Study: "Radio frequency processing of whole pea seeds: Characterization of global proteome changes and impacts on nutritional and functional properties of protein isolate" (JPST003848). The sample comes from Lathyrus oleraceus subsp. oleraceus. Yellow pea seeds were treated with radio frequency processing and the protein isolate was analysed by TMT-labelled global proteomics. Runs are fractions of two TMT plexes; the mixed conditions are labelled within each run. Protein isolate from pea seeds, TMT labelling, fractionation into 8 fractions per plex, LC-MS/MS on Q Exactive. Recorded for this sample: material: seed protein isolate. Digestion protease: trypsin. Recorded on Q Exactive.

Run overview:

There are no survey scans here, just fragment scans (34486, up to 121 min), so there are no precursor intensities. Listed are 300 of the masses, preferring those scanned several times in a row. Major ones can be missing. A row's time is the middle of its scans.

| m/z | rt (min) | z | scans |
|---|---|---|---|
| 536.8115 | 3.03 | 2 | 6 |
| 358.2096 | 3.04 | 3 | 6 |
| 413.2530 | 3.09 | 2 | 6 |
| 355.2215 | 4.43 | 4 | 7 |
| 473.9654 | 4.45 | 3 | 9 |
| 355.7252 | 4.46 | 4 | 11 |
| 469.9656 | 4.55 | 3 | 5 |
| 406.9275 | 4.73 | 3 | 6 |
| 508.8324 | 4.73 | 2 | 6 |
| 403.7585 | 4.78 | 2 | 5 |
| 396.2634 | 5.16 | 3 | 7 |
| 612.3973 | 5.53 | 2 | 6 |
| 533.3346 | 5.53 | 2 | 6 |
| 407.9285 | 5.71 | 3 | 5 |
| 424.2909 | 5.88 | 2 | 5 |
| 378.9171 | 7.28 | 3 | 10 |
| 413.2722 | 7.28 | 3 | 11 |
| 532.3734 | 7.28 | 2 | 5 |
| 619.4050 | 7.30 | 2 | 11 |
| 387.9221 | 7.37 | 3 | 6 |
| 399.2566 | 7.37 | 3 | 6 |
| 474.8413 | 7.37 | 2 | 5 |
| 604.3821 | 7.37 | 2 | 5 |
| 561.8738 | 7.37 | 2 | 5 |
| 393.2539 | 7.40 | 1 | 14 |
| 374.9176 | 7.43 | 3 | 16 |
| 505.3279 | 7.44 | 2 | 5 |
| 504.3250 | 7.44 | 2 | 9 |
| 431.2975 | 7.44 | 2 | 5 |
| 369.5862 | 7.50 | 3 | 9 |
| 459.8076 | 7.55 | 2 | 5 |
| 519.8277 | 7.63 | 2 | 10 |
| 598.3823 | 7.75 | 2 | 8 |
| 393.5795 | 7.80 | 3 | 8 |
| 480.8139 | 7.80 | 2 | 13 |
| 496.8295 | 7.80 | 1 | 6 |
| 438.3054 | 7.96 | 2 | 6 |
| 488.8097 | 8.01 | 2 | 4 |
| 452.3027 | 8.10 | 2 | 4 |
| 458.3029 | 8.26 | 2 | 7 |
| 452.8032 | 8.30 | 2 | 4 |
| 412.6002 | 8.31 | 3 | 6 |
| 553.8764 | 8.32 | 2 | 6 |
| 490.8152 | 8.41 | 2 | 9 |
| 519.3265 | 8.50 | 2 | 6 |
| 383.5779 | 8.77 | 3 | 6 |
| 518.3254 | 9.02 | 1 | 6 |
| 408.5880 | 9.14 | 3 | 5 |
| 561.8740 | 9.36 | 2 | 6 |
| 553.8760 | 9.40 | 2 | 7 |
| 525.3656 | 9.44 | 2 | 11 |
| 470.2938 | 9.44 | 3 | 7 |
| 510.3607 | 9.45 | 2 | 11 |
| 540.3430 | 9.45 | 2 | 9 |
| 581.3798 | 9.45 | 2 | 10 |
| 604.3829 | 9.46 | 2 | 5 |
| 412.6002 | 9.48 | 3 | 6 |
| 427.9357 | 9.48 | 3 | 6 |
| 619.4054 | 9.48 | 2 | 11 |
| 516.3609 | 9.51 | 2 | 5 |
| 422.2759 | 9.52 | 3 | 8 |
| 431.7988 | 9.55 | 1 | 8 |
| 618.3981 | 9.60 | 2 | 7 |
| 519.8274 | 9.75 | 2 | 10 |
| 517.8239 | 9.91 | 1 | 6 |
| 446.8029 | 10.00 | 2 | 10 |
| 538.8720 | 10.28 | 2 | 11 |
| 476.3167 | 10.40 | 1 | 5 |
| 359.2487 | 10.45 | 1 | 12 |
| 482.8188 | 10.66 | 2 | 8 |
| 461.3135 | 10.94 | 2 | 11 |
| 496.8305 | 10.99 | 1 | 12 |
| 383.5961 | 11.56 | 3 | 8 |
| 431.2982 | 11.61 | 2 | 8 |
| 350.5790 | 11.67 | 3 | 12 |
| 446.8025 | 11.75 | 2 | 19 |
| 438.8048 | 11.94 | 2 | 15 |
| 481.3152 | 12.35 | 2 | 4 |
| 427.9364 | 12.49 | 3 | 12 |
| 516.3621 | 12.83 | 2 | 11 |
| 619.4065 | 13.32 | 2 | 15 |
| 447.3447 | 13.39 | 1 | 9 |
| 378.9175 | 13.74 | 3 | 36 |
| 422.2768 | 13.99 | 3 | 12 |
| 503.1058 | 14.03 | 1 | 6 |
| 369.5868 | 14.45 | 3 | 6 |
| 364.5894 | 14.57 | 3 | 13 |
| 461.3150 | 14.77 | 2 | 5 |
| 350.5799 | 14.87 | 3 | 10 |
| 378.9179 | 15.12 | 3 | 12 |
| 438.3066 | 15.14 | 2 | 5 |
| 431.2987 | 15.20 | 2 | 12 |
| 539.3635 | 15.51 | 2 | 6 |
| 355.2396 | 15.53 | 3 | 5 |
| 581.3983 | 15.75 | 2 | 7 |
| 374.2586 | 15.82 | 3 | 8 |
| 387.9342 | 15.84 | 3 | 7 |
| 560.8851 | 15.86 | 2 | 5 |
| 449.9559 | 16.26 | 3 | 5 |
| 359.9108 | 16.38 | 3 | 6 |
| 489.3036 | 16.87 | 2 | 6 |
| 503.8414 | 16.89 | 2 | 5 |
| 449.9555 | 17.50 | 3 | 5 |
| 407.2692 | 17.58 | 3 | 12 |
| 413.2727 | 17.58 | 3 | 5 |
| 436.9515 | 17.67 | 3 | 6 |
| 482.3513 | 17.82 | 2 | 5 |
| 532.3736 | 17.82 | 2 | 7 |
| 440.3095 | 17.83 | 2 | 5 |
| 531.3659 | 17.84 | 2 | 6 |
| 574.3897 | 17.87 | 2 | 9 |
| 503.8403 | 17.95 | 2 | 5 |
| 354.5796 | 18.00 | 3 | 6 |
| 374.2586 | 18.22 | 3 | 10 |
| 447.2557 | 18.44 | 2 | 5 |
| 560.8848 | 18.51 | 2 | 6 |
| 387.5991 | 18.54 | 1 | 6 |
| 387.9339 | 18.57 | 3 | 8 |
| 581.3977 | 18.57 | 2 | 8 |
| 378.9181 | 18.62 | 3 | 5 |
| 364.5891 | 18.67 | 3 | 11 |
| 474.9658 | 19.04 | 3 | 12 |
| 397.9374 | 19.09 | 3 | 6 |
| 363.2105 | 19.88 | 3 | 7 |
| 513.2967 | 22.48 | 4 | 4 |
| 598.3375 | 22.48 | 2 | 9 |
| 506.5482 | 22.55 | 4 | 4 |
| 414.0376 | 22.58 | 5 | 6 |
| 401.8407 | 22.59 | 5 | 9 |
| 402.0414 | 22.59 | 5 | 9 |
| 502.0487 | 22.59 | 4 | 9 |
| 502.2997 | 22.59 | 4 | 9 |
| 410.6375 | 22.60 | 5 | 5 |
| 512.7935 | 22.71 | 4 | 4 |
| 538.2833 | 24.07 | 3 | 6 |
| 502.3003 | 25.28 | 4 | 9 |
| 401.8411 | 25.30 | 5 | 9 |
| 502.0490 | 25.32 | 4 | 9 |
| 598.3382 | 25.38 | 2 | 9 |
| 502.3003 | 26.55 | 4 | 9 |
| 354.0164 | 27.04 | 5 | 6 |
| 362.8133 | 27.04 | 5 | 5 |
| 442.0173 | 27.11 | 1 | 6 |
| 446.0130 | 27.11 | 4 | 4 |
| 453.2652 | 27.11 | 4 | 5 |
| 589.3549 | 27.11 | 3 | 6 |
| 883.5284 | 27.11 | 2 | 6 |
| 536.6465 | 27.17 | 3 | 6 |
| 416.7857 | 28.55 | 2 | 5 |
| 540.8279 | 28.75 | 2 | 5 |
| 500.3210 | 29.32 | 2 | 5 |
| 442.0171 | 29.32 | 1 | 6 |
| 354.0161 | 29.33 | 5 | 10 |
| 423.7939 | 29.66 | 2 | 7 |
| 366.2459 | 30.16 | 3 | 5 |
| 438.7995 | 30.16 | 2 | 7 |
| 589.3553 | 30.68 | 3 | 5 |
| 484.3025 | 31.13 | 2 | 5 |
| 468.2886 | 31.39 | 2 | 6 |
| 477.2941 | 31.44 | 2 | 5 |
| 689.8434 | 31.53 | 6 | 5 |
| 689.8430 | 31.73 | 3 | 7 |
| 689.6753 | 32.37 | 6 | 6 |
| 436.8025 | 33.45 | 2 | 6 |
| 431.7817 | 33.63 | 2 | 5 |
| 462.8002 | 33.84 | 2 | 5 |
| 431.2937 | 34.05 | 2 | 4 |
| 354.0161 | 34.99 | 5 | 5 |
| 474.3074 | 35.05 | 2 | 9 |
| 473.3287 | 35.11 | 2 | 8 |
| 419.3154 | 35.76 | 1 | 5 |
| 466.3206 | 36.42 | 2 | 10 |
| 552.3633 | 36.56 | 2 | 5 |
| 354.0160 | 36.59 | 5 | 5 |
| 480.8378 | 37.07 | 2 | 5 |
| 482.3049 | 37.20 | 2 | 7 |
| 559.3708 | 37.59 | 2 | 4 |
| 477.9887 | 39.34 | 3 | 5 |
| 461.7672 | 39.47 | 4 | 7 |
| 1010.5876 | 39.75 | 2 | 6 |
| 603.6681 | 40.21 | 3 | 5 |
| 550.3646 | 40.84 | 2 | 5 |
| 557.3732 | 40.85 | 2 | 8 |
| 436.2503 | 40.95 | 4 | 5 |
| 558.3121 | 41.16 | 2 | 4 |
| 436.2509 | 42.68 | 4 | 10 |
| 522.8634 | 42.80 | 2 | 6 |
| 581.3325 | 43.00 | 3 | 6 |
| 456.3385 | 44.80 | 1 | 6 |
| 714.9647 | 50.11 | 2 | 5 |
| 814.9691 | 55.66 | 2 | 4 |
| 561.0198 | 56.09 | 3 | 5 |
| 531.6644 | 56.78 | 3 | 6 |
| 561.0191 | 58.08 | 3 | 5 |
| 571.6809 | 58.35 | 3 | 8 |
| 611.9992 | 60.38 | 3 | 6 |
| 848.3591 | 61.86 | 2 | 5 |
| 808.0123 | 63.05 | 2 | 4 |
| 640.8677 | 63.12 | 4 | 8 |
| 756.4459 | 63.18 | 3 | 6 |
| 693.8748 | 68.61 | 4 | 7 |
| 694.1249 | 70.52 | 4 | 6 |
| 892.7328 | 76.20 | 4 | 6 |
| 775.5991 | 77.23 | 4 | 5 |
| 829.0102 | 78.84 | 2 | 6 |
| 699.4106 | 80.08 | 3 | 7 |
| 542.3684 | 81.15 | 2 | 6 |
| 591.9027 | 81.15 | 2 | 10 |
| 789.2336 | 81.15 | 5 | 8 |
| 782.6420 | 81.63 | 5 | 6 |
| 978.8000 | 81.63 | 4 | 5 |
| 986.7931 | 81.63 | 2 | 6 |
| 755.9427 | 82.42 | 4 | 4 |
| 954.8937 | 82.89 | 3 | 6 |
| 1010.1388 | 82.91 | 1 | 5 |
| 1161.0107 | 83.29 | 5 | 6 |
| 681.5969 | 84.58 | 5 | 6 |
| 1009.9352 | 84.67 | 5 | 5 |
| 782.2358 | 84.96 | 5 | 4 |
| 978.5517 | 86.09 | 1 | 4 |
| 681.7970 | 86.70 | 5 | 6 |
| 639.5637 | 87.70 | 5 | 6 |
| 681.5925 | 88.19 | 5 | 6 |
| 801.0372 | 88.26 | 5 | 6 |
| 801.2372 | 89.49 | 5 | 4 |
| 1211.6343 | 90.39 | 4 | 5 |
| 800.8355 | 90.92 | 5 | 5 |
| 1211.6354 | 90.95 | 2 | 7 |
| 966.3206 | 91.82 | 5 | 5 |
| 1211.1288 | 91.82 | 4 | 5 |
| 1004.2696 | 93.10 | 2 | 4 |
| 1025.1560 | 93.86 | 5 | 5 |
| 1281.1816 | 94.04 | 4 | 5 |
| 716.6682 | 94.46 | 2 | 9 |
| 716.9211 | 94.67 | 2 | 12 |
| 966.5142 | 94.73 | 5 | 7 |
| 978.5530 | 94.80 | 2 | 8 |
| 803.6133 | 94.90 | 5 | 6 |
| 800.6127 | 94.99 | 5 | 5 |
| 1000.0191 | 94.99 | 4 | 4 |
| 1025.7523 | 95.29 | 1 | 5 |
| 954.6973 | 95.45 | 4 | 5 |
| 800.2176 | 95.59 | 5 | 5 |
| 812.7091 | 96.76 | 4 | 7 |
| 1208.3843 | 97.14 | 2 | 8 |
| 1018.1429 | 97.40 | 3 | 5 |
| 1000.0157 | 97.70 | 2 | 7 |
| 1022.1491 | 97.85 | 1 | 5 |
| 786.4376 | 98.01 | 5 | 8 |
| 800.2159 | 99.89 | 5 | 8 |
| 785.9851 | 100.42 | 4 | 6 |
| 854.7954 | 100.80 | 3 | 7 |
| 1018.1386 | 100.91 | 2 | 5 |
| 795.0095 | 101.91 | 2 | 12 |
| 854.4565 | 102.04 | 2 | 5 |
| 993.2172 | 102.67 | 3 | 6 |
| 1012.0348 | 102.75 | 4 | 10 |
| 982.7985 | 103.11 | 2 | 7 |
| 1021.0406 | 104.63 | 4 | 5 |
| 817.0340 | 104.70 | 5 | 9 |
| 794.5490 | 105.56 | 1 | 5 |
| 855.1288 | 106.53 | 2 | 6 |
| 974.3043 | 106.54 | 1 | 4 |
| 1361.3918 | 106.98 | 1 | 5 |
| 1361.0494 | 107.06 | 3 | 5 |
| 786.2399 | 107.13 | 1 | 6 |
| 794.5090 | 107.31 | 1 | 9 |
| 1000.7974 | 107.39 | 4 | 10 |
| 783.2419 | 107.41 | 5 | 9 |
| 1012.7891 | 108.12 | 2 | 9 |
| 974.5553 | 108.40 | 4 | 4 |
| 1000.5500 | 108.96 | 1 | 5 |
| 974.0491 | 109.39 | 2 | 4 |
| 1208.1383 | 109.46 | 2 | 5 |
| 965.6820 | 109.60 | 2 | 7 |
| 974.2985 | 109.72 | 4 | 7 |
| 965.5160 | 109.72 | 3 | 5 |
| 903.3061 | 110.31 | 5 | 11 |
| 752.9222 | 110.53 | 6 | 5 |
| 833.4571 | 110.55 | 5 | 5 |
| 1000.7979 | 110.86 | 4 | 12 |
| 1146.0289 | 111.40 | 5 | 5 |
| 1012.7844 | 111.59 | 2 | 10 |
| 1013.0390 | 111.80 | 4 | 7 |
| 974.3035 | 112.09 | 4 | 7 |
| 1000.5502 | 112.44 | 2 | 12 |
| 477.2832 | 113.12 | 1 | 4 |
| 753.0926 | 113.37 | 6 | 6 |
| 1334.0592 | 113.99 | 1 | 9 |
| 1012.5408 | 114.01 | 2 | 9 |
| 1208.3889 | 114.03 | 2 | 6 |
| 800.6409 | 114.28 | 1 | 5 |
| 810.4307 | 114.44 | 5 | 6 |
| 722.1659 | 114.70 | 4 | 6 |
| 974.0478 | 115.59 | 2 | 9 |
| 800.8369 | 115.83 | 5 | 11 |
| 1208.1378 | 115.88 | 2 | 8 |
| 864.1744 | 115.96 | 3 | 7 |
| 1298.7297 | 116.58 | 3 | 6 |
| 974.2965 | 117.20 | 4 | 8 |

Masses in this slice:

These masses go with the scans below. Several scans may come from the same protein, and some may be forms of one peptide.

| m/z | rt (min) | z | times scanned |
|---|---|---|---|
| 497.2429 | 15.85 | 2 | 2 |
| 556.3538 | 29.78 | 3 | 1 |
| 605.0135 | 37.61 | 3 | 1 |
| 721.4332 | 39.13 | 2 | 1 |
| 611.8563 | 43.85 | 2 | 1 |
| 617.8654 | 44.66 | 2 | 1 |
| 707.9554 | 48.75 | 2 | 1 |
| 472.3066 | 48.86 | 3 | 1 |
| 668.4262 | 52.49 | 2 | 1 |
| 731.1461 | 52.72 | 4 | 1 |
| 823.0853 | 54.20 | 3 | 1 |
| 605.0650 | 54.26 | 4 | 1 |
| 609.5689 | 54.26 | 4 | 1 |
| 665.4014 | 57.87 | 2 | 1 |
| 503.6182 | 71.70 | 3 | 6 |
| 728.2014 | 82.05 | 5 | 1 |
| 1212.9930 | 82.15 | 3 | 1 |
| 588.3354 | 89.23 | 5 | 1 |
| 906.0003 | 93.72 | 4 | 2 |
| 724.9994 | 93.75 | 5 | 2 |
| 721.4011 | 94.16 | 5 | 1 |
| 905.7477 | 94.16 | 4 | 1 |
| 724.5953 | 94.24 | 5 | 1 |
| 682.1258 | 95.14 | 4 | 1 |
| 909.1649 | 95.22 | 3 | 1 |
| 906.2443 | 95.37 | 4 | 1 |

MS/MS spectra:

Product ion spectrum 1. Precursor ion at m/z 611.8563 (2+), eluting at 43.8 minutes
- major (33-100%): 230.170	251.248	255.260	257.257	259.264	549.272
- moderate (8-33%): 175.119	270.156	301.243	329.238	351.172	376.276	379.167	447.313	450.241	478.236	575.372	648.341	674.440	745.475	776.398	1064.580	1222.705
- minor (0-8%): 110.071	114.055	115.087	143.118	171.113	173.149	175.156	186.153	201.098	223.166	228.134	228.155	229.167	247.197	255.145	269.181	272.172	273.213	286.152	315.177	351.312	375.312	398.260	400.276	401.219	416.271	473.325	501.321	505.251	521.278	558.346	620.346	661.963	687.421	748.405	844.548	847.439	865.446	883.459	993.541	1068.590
What it could be: {"[+229.1629]-C[+45.9877]VAVQAK[+229.1629]": 0.90}
Labelled peaks: 230.170 -> tag ion, 351.172 -> a1, 376.276 -> y1, 379.167 -> b1, 447.313 -> y2, 450.241 -> a2, 478.236 -> b2, 521.278 -> a3, 549.272 -> b3, 558.346 -> y3-NH3, 575.372 -> y3, 620.346 -> a4, 648.341 -> b4, 674.440 -> y4, 745.475 -> y5, 748.405 -> a5, 776.398 -> b5, 844.548 -> y6, 847.439 -> b6, 1222.705 -> prec

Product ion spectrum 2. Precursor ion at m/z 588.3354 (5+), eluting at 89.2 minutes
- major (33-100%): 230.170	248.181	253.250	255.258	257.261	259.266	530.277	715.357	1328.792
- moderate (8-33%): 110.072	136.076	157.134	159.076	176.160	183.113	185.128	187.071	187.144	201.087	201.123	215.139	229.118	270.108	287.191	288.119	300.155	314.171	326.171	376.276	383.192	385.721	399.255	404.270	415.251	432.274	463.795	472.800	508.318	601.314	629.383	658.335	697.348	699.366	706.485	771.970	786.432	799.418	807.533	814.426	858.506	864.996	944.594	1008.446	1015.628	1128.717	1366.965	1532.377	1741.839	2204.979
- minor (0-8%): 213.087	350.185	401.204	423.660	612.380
What it could be: {"[+229.1629]-GQDAGGVLDAIGETIAEIAHTTK[+229.1629]VI": 0.85}
Labelled peaks: 110.072 -> immonium H, 230.170 -> tag ion, 270.108 -> GET-H2O internal, 287.191 -> b1, 288.119 -> GET internal, 300.155 -> LDA internal, 314.171 -> IAE internal, 401.204 -> IGET internal, 415.251 -> b2, 530.277 -> b3, 601.314 -> b4, 658.335 -> b5, 697.348 -> b6-H2O, 715.357 -> b6, 786.432 -> a7, 814.426 -> b7

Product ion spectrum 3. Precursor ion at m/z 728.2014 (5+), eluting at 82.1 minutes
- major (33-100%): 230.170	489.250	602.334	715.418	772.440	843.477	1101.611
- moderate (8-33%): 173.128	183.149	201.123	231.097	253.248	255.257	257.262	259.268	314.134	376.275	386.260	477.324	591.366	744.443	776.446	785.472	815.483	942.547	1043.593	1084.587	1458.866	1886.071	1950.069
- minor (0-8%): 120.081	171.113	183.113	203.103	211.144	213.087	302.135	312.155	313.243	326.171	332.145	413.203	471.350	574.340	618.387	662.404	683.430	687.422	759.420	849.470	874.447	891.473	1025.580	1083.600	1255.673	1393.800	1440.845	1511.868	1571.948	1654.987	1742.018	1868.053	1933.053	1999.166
What it could be: {"[+229.1629]-GSDILGAVTETVSDIGSSM[+15.9949]IK[+229.1629]PIDNANTK[+229.1629]": 0.99}
Labelled peaks: 171.113 -> LG internal, 173.128 -> VT-CO internal, 183.113 -> VT-H2O internal, 183.149 -> PI-CO internal, 201.123 -> VT internal, 203.103 -> TE-CO internal, 211.144 -> PI internal, 213.087 -> TE-H2O internal, 230.170 -> tag ion, 231.097 -> TE internal, 302.135 -> VSD internal, 314.134 -> TET-H2O internal, 326.171 -> PID internal, 332.145 -> TET internal, 376.275 -> y1, 471.350 -> IK[+229.1629] internal, 477.324 -> y2, 489.250 -> b3, 574.340 -> y3-NH3, 591.366 -> y3, 602.334 -> b4, 618.387 -> M[+15.9949]IK[+229.1629] internal, 662.404 -> y4, 683.430 -> K[+229.1629]PID internal, 687.422 -> a5, 715.418 -> b5, 744.443 -> a6, 759.420 -> y5-NH3, 772.440 -> b6, 776.446 -> y5, 815.483 -> a7, 843.477 -> b7, 874.447 -> y6-NH3, 891.473 -> y6, 942.547 -> b8, 1025.580 -> b9-H2O, 1043.593 -> b9, 1083.600 -> y8-H2O, 1084.587 -> y8-NH3, 1101.611 -> y8, 1255.673 -> b11-H2O, 1440.845 -> y9-H2O, 1458.866 -> y9, 1571.948 -> y10, 1654.987 -> y11-CH4SO, 1742.018 -> y12-CH4SO, 1886.071 -> y14-CH4SO, 1933.053 -> y14-NH3, 1950.069 -> y14, 1999.166 -> y15-CH4SO

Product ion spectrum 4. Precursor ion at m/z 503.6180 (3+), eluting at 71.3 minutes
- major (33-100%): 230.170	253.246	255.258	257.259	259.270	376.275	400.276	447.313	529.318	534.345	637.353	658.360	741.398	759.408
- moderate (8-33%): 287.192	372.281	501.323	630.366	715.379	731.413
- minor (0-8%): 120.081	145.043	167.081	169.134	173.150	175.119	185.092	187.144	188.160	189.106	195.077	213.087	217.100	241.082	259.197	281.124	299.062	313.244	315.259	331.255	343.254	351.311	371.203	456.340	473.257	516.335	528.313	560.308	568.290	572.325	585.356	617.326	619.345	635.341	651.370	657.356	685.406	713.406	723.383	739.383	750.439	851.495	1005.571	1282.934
What it could be: no confident match

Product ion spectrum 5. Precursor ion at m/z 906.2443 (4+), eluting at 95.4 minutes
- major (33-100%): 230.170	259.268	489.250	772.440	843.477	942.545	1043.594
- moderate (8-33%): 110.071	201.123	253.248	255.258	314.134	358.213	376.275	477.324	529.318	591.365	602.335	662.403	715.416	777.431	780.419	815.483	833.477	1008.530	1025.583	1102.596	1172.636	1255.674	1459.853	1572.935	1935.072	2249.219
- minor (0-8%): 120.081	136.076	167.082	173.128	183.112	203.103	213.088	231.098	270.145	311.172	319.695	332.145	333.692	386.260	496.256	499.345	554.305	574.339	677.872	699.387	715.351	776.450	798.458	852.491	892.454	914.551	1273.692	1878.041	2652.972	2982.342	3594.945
Compared with scan 3, this peptide measures about 15.02 Da lighter. The peaks in common include scan 3's b6, b7, b8, b9, y1, y2, y3 and y4. Moved by the same mass: that scan's y14 to 1935.072.
What it could be: {"[+229.1629]-GSDILGAVTETVSDIGSSMIK[+229.1629]PIDN[+0.9840]ANTK[+229.1629]": 0.99}
Labelled peaks: 173.128 -> VT-CO internal, 183.112 -> VT-H2O internal, 201.123 -> VT internal, 203.103 -> TE-CO internal, 213.088 -> TE-H2O internal, 230.170 -> tag ion, 231.098 -> TE internal, 314.134 -> TET-H2O internal, 332.145 -> TET internal, 376.275 -> y1, 477.324 -> y2, 489.250 -> b3, 574.339 -> y3-NH3, 591.365 -> y3, 602.335 -> b4, 662.403 -> y4, 715.416 -> b5, 772.440 -> b6, 777.431 -> y5, 815.483 -> a7, 843.477 -> b7, 852.491 -> y11 2+, 892.454 -> y6, 914.551 -> a8, 942.545 -> b8, 1025.583 -> b9-H2O, 1043.594 -> b9, 1102.596 -> y8, 1172.636 -> b10, 1255.674 -> b11-H2O, 1273.692 -> b11, 1459.853 -> y9, 1572.935 -> y10, 1878.041 -> y13, 1935.072 -> y14

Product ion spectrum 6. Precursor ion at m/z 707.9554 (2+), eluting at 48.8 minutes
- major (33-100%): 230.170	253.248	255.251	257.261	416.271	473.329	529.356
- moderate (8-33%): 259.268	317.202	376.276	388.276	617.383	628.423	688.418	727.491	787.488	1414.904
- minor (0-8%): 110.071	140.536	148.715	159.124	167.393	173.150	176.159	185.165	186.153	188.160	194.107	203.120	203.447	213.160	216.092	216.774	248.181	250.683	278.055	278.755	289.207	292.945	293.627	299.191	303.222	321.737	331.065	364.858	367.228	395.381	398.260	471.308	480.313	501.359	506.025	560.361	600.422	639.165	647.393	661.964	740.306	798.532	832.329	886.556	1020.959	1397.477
What it could be: {"[+229.1629]-SLVVVAGSPK[+229.1629]": 0.60, "[+229.1629]-SVLVVAGSPK[+229.1629]": 0.40}
Two adjacent residues could be the other way round.
Labelled peaks (best match): 230.170 -> tag ion, 289.207 -> a1, 317.202 -> b1, 376.276 -> y1, 473.329 -> y2, 501.359 -> a3, 529.356 -> b3, 560.361 -> y3, 617.383 -> y4, 628.423 -> b4, 688.418 -> y5, 727.491 -> b5, 787.488 -> y6, 798.532 -> b6, 886.556 -> y7, 1414.904 -> prec

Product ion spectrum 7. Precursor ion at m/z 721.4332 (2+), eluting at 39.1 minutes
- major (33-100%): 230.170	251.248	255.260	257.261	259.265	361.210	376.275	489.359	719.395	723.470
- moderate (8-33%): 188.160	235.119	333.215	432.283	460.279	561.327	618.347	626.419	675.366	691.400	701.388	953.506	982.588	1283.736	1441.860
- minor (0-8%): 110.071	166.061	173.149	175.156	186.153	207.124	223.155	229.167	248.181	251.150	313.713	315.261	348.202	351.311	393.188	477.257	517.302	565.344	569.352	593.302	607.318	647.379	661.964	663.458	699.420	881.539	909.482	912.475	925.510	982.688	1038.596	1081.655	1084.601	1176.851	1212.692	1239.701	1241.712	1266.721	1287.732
What it could be: {"[+229.1629]-MVTGTPHIK[+229.1629]": 0.99}
Labelled peaks: 110.071 -> immonium H, 230.170 -> tag ion, 333.215 -> a1, 348.202 -> PHI internal, 361.210 -> b1, 376.275 -> y1, 393.188 -> GTPH internal, 432.283 -> a2, 460.279 -> b2, 477.257 -> b7 2+, 489.359 -> y2, 561.327 -> b3, 618.347 -> b4, 626.419 -> y3, 691.400 -> a5, 701.388 -> b5-H2O, 719.395 -> b5, 723.470 -> y4, 881.539 -> y6, 925.510 -> a7, 953.506 -> b7, 982.588 -> y7, 1081.655 -> y8, 1441.860 -> prec

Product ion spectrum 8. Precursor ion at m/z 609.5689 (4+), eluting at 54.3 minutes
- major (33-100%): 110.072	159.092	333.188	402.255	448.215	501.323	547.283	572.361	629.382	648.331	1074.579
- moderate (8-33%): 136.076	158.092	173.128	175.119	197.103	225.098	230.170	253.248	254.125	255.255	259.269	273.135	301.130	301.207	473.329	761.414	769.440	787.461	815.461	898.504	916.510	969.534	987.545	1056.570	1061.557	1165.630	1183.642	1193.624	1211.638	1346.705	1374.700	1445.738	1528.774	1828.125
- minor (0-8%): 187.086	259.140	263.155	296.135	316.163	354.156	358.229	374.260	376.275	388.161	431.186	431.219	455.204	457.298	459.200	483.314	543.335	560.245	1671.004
What it could be: {"[+229.1629]-ATVAGWTASHYATQLTVDGTR": 0.99}
Labelled peaks: 110.072 -> immonium H, 136.076 -> immonium Y, 158.092 -> y1-NH3, 159.092 -> immonium W, 175.119 -> y1, 197.103 -> SH-CO internal, 225.098 -> SH internal, 230.170 -> tag ion, 259.140 -> y2-NH3, 273.135 -> HY-CO internal, 296.135 -> ASH internal, 301.130 -> HY internal, 301.207 -> b1, 316.163 -> y3-NH3, 333.188 -> y3, 374.260 -> a2, 388.161 -> SHY internal, 402.255 -> b2, 431.186 -> y4-NH3, 448.215 -> y4, 459.200 -> ASHY internal, 473.329 -> a3, 483.314 -> b3-H2O, 501.323 -> b3, 547.283 -> y5, 572.361 -> b4, 629.382 -> b5, 648.331 -> y6, 761.414 -> y7, 787.461 -> a6, 815.461 -> b6, 898.504 -> b7-H2O, 916.510 -> b7, 969.534 -> b8-H2O, 987.545 -> b8, 1056.570 -> b9-H2O, 1061.557 -> y10, 1074.579 -> b9, 1183.642 -> a10, 1193.624 -> b10-H2O, 1211.638 -> b10, 1346.705 -> a11, 1374.700 -> b11, 1445.738 -> b12, 1528.774 -> b13-H2O

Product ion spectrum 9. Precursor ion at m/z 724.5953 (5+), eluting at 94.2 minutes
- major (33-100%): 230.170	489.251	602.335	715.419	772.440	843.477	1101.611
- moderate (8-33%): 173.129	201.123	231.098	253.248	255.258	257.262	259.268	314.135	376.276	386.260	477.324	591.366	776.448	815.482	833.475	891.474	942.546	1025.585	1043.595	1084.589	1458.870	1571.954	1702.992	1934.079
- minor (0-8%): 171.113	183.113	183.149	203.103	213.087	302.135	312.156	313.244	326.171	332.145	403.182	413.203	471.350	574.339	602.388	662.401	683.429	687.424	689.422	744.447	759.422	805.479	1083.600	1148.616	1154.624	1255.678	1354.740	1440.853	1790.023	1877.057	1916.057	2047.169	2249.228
What it could be: {"[+229.1629]-GSDILGAVTE[-18.0106]TVSDIGSSM[+15.9949]IK[+229.1629]PIDNANTK[+229.1629]": 0.30, "[+229.1629]-GSDILGAVTET[-18.0106]VSDIGSSM[+15.9949]IK[+229.1629]PIDNANTK[+229.1629]": 0.20, "[+229.1629]-GSDILGAVTETVSD[-18.0106]IGSSM[+15.9949]IK[+229.1629]PIDNANTK[+229.1629]": 0.10, "[+229.1629]-GSDILGAVTETVS[-18.0106]DIGSSM[+15.9949]IK[+229.1629]PIDNANTK[+229.1629]": 0.05}
The fragments leave the site open.
Labelled peaks (best match): 171.113 -> LG internal, 173.129 -> VT-CO internal, 183.113 -> VT-H2O internal, 201.123 -> VT internal, 213.087 -> TE[-18.0106] internal, 230.170 -> tag ion, 302.135 -> VSD internal, 312.156 -> VTE[-18.0106] internal, 314.135 -> TE[-18.0106]T internal, 326.171 -> PID internal, 376.276 -> y1, 403.182 -> TVSD internal, 413.203 -> VTE[-18.0106]T internal, 471.350 -> IK[+229.1629] internal, 477.324 -> y2, 489.251 -> b3, 574.339 -> y3-NH3, 591.366 -> y3, 602.335 -> b4, 662.401 -> y4, 683.429 -> K[+229.1629]PID internal, 687.424 -> a5, 715.419 -> b5, 744.447 -> a6, 759.422 -> y5-NH3, 772.440 -> b6, 776.448 -> y5, 815.482 -> a7, 843.477 -> b7, 891.474 -> y6, 942.546 -> b8, 1025.585 -> b9-H2O, 1043.595 -> b9, 1083.600 -> y8-H2O, 1084.589 -> y8-NH3, 1101.611 -> y8, 1154.624 -> b10, 1255.678 -> b11, 1354.740 -> b12, 1440.853 -> y9-H2O, 1458.870 -> y9, 1571.954 -> y10

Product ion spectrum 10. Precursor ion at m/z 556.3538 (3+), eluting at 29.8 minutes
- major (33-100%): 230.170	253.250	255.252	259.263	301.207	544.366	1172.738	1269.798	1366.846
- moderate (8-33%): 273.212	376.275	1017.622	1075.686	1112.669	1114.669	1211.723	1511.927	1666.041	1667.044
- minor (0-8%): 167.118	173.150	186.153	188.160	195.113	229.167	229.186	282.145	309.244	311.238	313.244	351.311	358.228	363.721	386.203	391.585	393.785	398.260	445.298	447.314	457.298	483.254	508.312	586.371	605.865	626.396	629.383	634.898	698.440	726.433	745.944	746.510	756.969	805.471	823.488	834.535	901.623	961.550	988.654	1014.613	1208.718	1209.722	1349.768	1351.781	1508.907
What it could be: {"[+229.1629]-APPPSSK[+229.1629]PAK[+229.1629]": 0.99}
Labelled peaks: 230.170 -> tag ion, 273.212 -> a1, 282.145 -> PPS internal, 301.207 -> b1, 376.275 -> y1, 391.585 -> y7 3+, 398.260 -> b2, 447.314 -> y2, 544.366 -> y3, 626.396 -> y8-H2O 2+, 629.383 -> PSSK[+229.1629] internal, 726.433 -> PPSSK[+229.1629] internal, 823.488 -> PPPSSK[+229.1629] internal, 901.623 -> y4, 988.654 -> y5, 1075.686 -> y6, 1172.738 -> y7, 1269.798 -> y8, 1366.846 -> y9, 1667.044 -> prec

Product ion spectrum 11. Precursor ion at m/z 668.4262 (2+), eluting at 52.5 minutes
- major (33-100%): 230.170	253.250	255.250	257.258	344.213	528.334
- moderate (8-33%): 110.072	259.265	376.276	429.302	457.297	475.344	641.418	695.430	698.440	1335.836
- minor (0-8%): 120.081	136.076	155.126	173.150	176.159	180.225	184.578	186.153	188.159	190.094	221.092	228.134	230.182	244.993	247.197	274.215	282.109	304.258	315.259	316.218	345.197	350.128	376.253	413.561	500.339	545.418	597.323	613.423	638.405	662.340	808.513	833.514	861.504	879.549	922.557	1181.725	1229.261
What it could be: {"[+229.1629]-NIAIGYVK[+229.1629]": 0.99}
Labelled peaks: 136.076 -> immonium Y, 230.170 -> tag ion, 316.218 -> a1, 344.213 -> b1, 376.276 -> y1, 429.302 -> a2, 457.297 -> b2, 475.344 -> y2, 500.339 -> a3, 528.334 -> b3, 613.423 -> a4, 638.405 -> y3, 641.418 -> b4, 695.430 -> y4, 698.440 -> b5, 808.513 -> y5, 861.504 -> b6, 879.549 -> y6, 1335.836 -> prec

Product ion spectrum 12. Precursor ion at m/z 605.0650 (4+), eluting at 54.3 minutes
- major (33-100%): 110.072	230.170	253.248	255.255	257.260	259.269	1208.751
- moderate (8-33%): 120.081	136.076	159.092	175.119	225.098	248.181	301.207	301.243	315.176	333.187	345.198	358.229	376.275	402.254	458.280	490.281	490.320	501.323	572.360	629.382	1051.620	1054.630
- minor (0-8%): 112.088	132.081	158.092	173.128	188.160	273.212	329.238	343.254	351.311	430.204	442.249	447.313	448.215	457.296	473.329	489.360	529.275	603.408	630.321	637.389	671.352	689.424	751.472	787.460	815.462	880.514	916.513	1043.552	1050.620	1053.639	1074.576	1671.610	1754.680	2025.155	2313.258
What it could be: not identified

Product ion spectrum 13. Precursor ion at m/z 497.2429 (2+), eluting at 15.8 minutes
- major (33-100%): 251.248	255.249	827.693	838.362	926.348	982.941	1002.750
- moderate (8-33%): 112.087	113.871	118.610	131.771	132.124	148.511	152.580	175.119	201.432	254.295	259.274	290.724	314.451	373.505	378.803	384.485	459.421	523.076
What it could be: no peptide assigned

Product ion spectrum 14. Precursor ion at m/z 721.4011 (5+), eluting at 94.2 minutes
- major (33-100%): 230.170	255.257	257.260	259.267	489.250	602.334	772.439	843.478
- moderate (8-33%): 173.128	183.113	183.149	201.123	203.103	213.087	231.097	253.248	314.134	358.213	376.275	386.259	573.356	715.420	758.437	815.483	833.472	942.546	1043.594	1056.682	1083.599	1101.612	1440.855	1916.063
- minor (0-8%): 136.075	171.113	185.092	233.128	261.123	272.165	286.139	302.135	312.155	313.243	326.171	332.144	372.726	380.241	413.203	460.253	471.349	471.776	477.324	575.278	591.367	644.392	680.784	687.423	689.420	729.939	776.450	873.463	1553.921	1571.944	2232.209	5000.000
What it could be: no peptide assigned

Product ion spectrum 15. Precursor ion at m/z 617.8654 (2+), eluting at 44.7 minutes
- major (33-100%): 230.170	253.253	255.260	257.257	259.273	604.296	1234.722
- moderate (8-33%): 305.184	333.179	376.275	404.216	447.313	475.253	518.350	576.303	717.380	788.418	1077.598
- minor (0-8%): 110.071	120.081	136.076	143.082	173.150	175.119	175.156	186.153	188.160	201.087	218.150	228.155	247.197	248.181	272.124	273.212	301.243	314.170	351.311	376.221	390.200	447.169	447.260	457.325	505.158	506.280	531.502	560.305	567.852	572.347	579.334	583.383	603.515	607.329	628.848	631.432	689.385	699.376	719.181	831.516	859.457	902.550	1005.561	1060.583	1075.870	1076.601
What it could be: {"[+229.1629]-CAAEIAAK[+229.1629]": 0.90}
Labelled peaks: 230.170 -> tag ion, 272.124 -> AAE internal, 305.184 -> a1, 314.170 -> AEI internal, 333.179 -> b1, 376.221 -> a2, 376.275 -> y1, 404.216 -> b2, 447.260 -> a3, 447.313 -> y2, 475.253 -> b3, 518.350 -> y3, 576.303 -> a4, 604.296 -> b4, 631.432 -> y4, 689.385 -> a5, 699.376 -> b5-H2O, 717.380 -> b5, 788.418 -> b6, 831.516 -> y6, 859.457 -> b7, 902.550 -> y7, 1234.722 -> prec

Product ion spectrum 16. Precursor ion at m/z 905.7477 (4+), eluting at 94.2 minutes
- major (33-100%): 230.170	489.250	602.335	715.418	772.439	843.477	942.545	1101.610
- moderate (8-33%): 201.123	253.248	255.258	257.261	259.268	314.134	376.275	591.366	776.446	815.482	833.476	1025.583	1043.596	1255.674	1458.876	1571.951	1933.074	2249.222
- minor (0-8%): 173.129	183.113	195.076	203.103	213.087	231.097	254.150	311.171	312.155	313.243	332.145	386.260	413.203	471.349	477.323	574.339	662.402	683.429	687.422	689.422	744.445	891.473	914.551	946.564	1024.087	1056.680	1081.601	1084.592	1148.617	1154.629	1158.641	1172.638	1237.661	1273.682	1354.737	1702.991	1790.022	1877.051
What it could be: no confident match

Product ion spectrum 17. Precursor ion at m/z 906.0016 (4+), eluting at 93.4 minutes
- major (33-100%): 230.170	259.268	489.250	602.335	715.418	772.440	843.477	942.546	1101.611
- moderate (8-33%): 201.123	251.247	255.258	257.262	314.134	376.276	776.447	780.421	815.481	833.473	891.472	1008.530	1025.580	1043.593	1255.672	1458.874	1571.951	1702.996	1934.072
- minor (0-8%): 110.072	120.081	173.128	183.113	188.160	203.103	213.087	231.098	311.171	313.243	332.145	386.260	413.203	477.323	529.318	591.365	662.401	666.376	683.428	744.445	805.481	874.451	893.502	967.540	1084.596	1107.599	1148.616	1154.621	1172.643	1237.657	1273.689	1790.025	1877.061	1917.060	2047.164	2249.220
Against scan 5, the neutral mass is about 0.97 Da lighter. The peaks in common include scan 5's b8, b9, b10, b11, y1, y2, y3 and y4. Moved by the same mass: scan 5's y5 to 776.447, y6 to 891.472, y8 to 1101.611, y9 to 1458.874, y10 to 1571.951.
What it could be: {"[+229.1629]-GSDILGAVTETVSDIGSSMIK[+229.1629]PIDNANTK[+229.1629]": 0.99}
Labelled peaks: 173.128 -> VT-CO internal, 183.113 -> VT-H2O internal, 201.123 -> VT internal, 203.103 -> TE-CO internal, 213.087 -> TE-H2O internal, 230.170 -> tag ion, 231.098 -> TE internal, 314.134 -> TET-H2O internal, 332.145 -> TET internal, 376.276 -> y1, 477.323 -> y2, 489.250 -> b3, 591.365 -> y3, 602.335 -> b4, 662.401 -> y4, 683.428 -> K[+229.1629]PID internal, 715.418 -> b5, 744.445 -> a6, 772.440 -> b6, 776.447 -> y5, 815.481 -> a7, 843.477 -> b7, 874.451 -> y6-NH3, 891.472 -> y6, 942.546 -> b8, 967.540 -> y14 2+, 1025.580 -> b9-H2O, 1043.593 -> b9, 1101.611 -> y8, 1154.621 -> b10-H2O, 1172.643 -> b10, 1255.672 -> b11-H2O, 1273.689 -> b11, 1458.874 -> y9, 1571.951 -> y10, 1702.996 -> y11, 1790.025 -> y12, 1877.061 -> y13, 1917.060 -> y14-NH3, 1934.072 -> y14, 2047.164 -> y15, 2249.220 -> y17

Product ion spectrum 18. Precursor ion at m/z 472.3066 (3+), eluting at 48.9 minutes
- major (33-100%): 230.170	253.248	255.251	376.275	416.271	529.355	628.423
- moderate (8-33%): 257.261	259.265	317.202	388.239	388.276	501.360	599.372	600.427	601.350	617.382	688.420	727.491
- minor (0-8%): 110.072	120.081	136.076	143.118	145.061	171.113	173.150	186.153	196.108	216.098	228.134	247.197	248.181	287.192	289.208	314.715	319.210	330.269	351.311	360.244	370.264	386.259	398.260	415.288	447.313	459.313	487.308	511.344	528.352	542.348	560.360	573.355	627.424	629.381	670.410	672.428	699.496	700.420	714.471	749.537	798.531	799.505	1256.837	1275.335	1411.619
What it could be: {"[+229.1629]-SLVVVAGSPK[+229.1629]": 0.60, "[+229.1629]-SVLVVAGSPK[+229.1629]": 0.35}
Two adjacent residues could be the other way round.
Labelled peaks (best match): 143.118 -> VA-CO internal, 145.061 -> GS internal, 171.113 -> VA internal, 216.098 -> AGS internal, 228.134 -> VAG internal, 230.170 -> tag ion, 289.208 -> a1, 317.202 -> b1, 376.275 -> y1, 501.360 -> a3, 511.344 -> b3-H2O, 529.355 -> b3, 542.348 -> y3-H2O, 560.360 -> y3, 599.372 -> y4-H2O, 600.427 -> a4, 617.382 -> y4, 628.423 -> b4, 670.410 -> y5-H2O, 688.420 -> y5, 699.496 -> a5, 727.491 -> b5, 798.531 -> b6

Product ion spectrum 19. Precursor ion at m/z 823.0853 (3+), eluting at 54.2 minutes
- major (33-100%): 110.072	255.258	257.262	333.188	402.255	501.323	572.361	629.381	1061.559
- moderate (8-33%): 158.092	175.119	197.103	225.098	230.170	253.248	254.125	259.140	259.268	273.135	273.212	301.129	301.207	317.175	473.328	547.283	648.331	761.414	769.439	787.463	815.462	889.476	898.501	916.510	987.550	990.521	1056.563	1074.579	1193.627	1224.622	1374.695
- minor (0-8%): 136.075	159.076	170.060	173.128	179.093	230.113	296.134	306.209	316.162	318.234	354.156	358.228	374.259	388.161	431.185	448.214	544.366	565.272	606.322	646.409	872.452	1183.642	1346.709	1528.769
What it could be: no confident match

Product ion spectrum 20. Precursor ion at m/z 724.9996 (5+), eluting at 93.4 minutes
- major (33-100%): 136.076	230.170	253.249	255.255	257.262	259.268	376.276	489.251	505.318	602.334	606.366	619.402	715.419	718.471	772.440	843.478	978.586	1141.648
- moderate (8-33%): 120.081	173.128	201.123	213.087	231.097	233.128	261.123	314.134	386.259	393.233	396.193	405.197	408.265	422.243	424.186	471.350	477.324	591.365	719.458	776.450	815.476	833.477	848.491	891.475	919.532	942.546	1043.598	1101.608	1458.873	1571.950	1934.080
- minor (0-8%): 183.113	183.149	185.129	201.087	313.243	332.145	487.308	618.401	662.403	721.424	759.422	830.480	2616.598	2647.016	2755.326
Same neutral mass as scan 17, in a different charge state and at about the same time. The peaks in common include that scan's y3, y4, y5, y6, y8, y9, y10 and y14.
What it could be: {"[+229.1629]-GSDILGAVTETVSDIGSSMIK[+229.1629]PIDNANTK[+229.1629]": 0.99}
Labelled peaks: 230.170 -> tag ion, 314.134 -> TET-H2O internal, 332.145 -> TET internal, 376.276 -> y1, 477.324 -> y2, 489.251 -> b3, 591.365 -> y3, 602.334 -> b4, 662.403 -> y4, 715.419 -> b5, 721.424 -> y9-NH3 2+, 759.422 -> y5-NH3, 772.440 -> b6, 776.450 -> y5, 843.478 -> b7, 891.475 -> y6, 942.546 -> b8, 1043.598 -> b9, 1101.608 -> y8, 1458.873 -> y9, 1571.950 -> y10, 1934.080 -> y14
Likely interfering peptide: [+229.1629]-YILVPYYLAELTEK[+229.1629] (3+), giving 505.318 -> y2, 606.366 -> y3, 619.402 -> b3, 718.471 -> b4, 848.491 -> y5, 919.532 -> y6, 978.586 -> b6, 1141.648 -> b7

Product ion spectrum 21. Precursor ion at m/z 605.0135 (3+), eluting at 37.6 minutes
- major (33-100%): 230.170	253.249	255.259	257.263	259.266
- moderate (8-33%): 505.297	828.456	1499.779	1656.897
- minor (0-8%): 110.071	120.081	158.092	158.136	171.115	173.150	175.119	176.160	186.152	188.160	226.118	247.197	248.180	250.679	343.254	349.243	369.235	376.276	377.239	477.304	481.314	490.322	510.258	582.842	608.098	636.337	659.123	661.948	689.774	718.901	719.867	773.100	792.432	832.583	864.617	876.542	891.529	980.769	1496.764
What it could be: {"[+229.1629]-FQMESK[+229.1629]GGNK[+229.1629]": 0.90}
Labelled peaks: 120.081 -> immonium F, 230.170 -> tag ion, 349.243 -> a1, 376.276 -> y1, 377.239 -> b1, 477.304 -> a2, 481.314 -> y5 2+, 490.322 -> y2, 505.297 -> b2, 636.337 -> b3, 718.901 -> y9 2+

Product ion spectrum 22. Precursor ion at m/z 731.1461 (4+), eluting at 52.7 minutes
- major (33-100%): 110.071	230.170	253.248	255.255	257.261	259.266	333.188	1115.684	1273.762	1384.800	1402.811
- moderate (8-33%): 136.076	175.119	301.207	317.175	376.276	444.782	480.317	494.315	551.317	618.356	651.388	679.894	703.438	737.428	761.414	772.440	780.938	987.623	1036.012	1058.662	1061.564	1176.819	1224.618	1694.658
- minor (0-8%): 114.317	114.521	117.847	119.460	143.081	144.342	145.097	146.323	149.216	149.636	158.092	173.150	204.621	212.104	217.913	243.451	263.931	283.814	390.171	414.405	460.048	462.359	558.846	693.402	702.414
Relative to scan 8, this peptide measures about 486.31 Da heavier. Shared peaks include that scan's y1, y3, y7 and y10. Shifted by that mass: scan 8's b3 to 987.623 (b5 here), b4 to 1058.662 (b6 here), b5 to 1115.684 (b7 here), b7 to 1402.811 (b9 here).
What it could be: {"[+229.1629]-EK[+229.1629]ATVAGWTASHYATQLTVDGTR": 0.99}
Labelled peaks: 110.071 -> immonium H, 136.076 -> immonium Y, 158.092 -> y1-NH3, 175.119 -> y1, 230.170 -> tag ion, 333.188 -> y3, 444.782 -> b4 2+, 494.315 -> b5 2+, 651.388 -> b8 2+, 693.402 -> b9-NH3 2+, 737.428 -> b10 2+, 761.414 -> y7, 780.938 -> b11 2+, 987.623 -> b5, 1058.662 -> b6, 1061.564 -> y10, 1115.684 -> b7, 1224.618 -> y11, 1384.800 -> b9-H2O, 1402.811 -> b9

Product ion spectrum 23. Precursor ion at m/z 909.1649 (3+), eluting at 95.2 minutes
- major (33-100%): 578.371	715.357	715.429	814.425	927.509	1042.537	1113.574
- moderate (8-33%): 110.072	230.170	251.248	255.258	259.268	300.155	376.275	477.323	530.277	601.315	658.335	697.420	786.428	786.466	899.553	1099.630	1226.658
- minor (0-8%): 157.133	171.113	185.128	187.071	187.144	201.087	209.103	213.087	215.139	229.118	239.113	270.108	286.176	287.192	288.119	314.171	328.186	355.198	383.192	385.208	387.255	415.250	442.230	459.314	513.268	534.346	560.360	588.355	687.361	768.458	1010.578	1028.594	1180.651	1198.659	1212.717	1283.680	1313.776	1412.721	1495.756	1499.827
Relative to scan 2, the neutral mass is about 212.17 Da lighter. Shared peaks include that scan's b1, b2, b3, b4, b5, b6 and b7.
What it could be: {"[+229.1629]-GQDAGGVLDAIGETIAEIAHTTK[+229.1629]": 0.99}
Labelled peaks: 110.072 -> immonium H, 157.133 -> AI-CO internal, 171.113 -> IG internal, 185.128 -> AI internal, 187.071 -> DA internal, 187.144 -> TI-CO internal, 201.087 -> AE internal, 209.103 -> AH internal, 215.139 -> TI internal, 229.118 -> LD internal, 230.170 -> tag ion, 239.113 -> HT internal, 270.108 -> GET-H2O internal, 286.176 -> TIA internal, 287.192 -> b1, 288.119 -> GET internal, 300.155 -> LDA internal, 314.171 -> IAE internal, 328.186 -> VLD internal, 376.275 -> y1, 385.208 -> GVLD internal, 387.255 -> a2, 415.250 -> b2, 459.314 -> y2-H2O, 477.323 -> y2, 530.277 -> b3, 560.360 -> y3-H2O, 578.371 -> y3, 601.315 -> b4, 658.335 -> b5, 687.361 -> a6, 697.420 -> y4-H2O, 715.357 -> b6, 715.429 -> y4, 768.458 -> y5-H2O, 786.428 -> a7, 786.466 -> y5, 814.425 -> b7, 899.553 -> y6, 927.509 -> b8, 1010.578 -> y7-H2O, 1028.594 -> y7, 1042.537 -> b9, 1099.630 -> y8, 1113.574 -> b10, 1198.659 -> a11, 1212.717 -> y9, 1226.658 -> b11, 1283.680 -> b12, 1412.721 -> b13, 1495.756 -> b14-H2O, 1499.827 -> y12

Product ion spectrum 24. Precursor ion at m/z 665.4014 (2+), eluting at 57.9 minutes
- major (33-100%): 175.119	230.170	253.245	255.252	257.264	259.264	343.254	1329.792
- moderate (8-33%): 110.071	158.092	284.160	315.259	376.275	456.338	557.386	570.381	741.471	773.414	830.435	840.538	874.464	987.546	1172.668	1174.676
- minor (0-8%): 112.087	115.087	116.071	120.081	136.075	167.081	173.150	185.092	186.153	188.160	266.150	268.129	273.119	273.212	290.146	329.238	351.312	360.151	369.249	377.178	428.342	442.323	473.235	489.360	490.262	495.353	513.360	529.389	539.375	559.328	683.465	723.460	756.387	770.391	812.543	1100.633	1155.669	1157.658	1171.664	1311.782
What it could be: {"[+229.1629]-LITPSVLSDR": 0.99}
Labelled peaks: 112.087 -> immonium R-NH3, 158.092 -> y1-NH3, 175.119 -> y1, 230.170 -> tag ion, 266.150 -> PSV-H2O internal, 273.119 -> y2-NH3, 284.160 -> PSV internal, 290.146 -> y2, 315.259 -> a1, 343.254 -> b1, 360.151 -> y3-NH3, 377.178 -> y3, 428.342 -> a2, 456.338 -> b2, 473.235 -> y4-NH3, 490.262 -> y4, 529.389 -> a3, 539.375 -> b3-H2O, 557.386 -> b3, 723.460 -> b5-H2O, 741.471 -> b5, 756.387 -> y7-NH3, 773.414 -> y7, 812.543 -> a6, 840.538 -> b6, 874.464 -> y8, 987.546 -> y9, 1329.792 -> prec

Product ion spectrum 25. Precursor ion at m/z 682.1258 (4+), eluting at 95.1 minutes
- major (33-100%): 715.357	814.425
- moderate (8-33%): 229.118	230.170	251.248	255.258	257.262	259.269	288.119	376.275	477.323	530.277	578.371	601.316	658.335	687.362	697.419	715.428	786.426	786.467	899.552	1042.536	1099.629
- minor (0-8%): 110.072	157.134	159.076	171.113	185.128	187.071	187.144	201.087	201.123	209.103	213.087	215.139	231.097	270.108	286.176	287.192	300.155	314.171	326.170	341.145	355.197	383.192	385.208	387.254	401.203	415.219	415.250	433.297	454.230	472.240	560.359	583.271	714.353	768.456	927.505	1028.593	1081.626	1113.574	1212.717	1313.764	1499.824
Same neutral mass as scan 23, at another charge and at about the same time. Shared peaks include that scan's y3, y4, y5, y6, y7, y8, y9 and y12.
What it could be: {"[+229.1629]-GQDAGGVLDAIGETIAEIAHTTK[+229.1629]": 0.99}
Labelled peaks: 110.072 -> immonium H, 157.134 -> AI-CO internal, 159.076 -> DA-CO internal, 171.113 -> IG internal, 185.128 -> AI internal, 187.071 -> DA internal, 187.144 -> TI-CO internal, 201.087 -> AE internal, 201.123 -> LD-CO internal, 209.103 -> AH internal, 213.087 -> ET-H2O internal, 215.139 -> TI internal, 229.118 -> LD internal, 230.170 -> tag ion, 231.097 -> ET internal, 270.108 -> GET-H2O internal, 286.176 -> TIA internal, 287.192 -> b1, 288.119 -> GET internal, 300.155 -> LDA internal, 314.171 -> IAE internal, 376.275 -> y1, 385.208 -> GVLD internal, 387.254 -> a2, 401.203 -> IGET internal, 415.219 -> ETIA internal, 415.250 -> b2, 477.323 -> y2, 530.277 -> b3, 560.359 -> y3-H2O, 578.371 -> y3, 601.316 -> b4, 658.335 -> b5, 687.362 -> a6, 697.419 -> y4-H2O, 715.357 -> b6, 715.428 -> y4, 768.456 -> y5-H2O, 786.426 -> a7, 786.467 -> y5, 814.425 -> b7, 899.552 -> y6, 927.505 -> b8, 1028.593 -> y7, 1042.536 -> b9, 1081.626 -> y8-H2O, 1099.629 -> y8, 1113.574 -> b10, 1212.717 -> y9, 1313.764 -> y10, 1499.824 -> y12

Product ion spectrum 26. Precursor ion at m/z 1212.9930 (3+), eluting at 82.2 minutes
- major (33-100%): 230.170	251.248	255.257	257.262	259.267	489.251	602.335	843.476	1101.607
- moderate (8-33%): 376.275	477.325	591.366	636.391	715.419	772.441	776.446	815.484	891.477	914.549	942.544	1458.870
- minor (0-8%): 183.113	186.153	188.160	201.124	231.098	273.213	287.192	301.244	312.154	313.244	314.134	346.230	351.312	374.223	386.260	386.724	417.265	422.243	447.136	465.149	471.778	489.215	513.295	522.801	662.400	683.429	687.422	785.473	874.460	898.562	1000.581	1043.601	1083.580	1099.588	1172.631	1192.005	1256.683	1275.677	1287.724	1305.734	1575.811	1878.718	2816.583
Same neutral mass as scan 3, in a different charge state and at about the same time. The peaks in common include scan 3's y1, y2, y3, y4, y5, y6, y8 and y9.
What it could be: {"[+229.1629]-GSDILGAVTETVSDIGSSM[+15.9949]IK[+229.1629]PIDNANTK[+229.1629]": 0.99}
Labelled peaks: 183.113 -> VT-H2O internal, 201.124 -> VT internal, 230.170 -> tag ion, 231.098 -> TE internal, 287.192 -> b1, 346.230 -> a2, 374.223 -> b2, 376.275 -> y1, 477.325 -> y2, 489.251 -> b3, 591.366 -> y3, 602.335 -> b4, 662.400 -> y4, 683.429 -> K[+229.1629]PID internal, 687.422 -> a5, 715.419 -> b5, 772.441 -> b6, 776.446 -> y5, 815.484 -> a7, 843.476 -> b7, 891.477 -> y6, 914.549 -> a8, 942.544 -> b8, 1043.601 -> b9, 1101.607 -> y8, 1172.631 -> b10, 1458.870 -> y9

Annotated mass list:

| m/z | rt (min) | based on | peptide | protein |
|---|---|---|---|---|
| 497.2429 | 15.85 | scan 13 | unknown | - |
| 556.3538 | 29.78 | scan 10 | [+229.1629]-APPPSSK[+229.1629]PAK[+229.1629] | Ribosomal protein S25B (A0A9D5AM80) |
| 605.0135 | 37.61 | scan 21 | [+229.1629]-FQMESK[+229.1629]GGNK[+229.1629] | SBP65 |
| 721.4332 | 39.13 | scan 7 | [+229.1629]-MVTGTPHIK[+229.1629] | SBP65 |
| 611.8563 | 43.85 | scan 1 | [+229.1629]-C[+45.9877]VAVQAK[+229.1629] | SBP65 |
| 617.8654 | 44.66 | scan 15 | [+229.1629]-CAAEIAAK[+229.1629] | SBP65 |
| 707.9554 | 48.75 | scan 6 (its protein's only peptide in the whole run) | [+229.1629]-SLVVVAGSPK[+229.1629] (uncertain) | Uncharacterized protein (A0A9D4X384), if the peptide is right (rests on one peptide) |
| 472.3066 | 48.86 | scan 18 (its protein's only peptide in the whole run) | [+229.1629]-SLVVVAGSPK[+229.1629] (uncertain) | Uncharacterized protein (A0A9D4X384), if the peptide is right (rests on one peptide) |
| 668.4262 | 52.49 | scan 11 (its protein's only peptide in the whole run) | [+229.1629]-NIAIGYVK[+229.1629] | GDCST (rests on one peptide) |
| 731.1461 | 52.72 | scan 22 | [+229.1629]-EK[+229.1629]ATVAGWTASHYATQLTVDGTR | SBP65 |
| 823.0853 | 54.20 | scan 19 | unknown | - |
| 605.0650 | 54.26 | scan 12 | unknown | - |
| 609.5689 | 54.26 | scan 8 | [+229.1629]-ATVAGWTASHYATQLTVDGTR | SBP65 |
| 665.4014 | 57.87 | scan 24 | [+229.1629]-LITPSVLSDR | Ribosomal protein S25B (A0A9D5AM80) |
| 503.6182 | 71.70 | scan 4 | unknown | - |
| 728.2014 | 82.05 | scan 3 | [+229.1629]-GSDILGAVTETVSDIGSSM[+15.9949]IK[+229.1629]PIDNANTK[+229.1629] | SBP65 |
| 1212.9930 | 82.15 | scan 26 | [+229.1629]-GSDILGAVTETVSDIGSSM[+15.9949]IK[+229.1629]PIDNANTK[+229.1629] | SBP65 |
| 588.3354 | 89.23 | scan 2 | [+229.1629]-GQDAGGVLDAIGETIAEIAHTTK[+229.1629]VI | SBP65 |
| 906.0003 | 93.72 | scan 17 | [+229.1629]-GSDILGAVTETVSDIGSSMIK[+229.1629]PIDNANTK[+229.1629] | SBP65 |
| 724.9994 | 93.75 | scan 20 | [+229.1629]-GSDILGAVTETVSDIGSSMIK[+229.1629]PIDNANTK[+229.1629] | SBP65 |
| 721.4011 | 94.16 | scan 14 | unknown | - |
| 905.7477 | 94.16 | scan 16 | unknown | - |
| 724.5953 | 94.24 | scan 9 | [+229.1629]-GSDILGAVTE[-18.0106]TVSDIGSSM[+15.9949]IK[+229.1629]PIDNANTK[+229.1629] (only a guess) | SBP65, if the peptide is right |
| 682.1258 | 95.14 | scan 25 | [+229.1629]-GQDAGGVLDAIGETIAEIAHTTK[+229.1629] | SBP65 |
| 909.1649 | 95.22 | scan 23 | [+229.1629]-GQDAGGVLDAIGETIAEIAHTTK[+229.1629] | SBP65 |
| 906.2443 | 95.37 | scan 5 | [+229.1629]-GSDILGAVTETVSDIGSSMIK[+229.1629]PIDN[+0.9840]ANTK[+229.1629] | SBP65 |

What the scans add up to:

- Scans 1, 2, 3, 5, 7, 8, 15, 17, 20, 21, 22, 23, 25 and 26: 9 peptides of Seed biotin-containing protein SBP65 (SBP65, Q41060). These scans cover residues 104-113, 128-136, 289-295, 311-318, 325-347, 447-475 and 488-512 of its 551 residues. Scan 9 may belong here too.
- Scans 10 and 24: 2 peptides of Ribosomal protein S25B (KIW84_057220, A0A9D5AM80). These scans cover residues 241-250 and 293-302 of its 341 residues.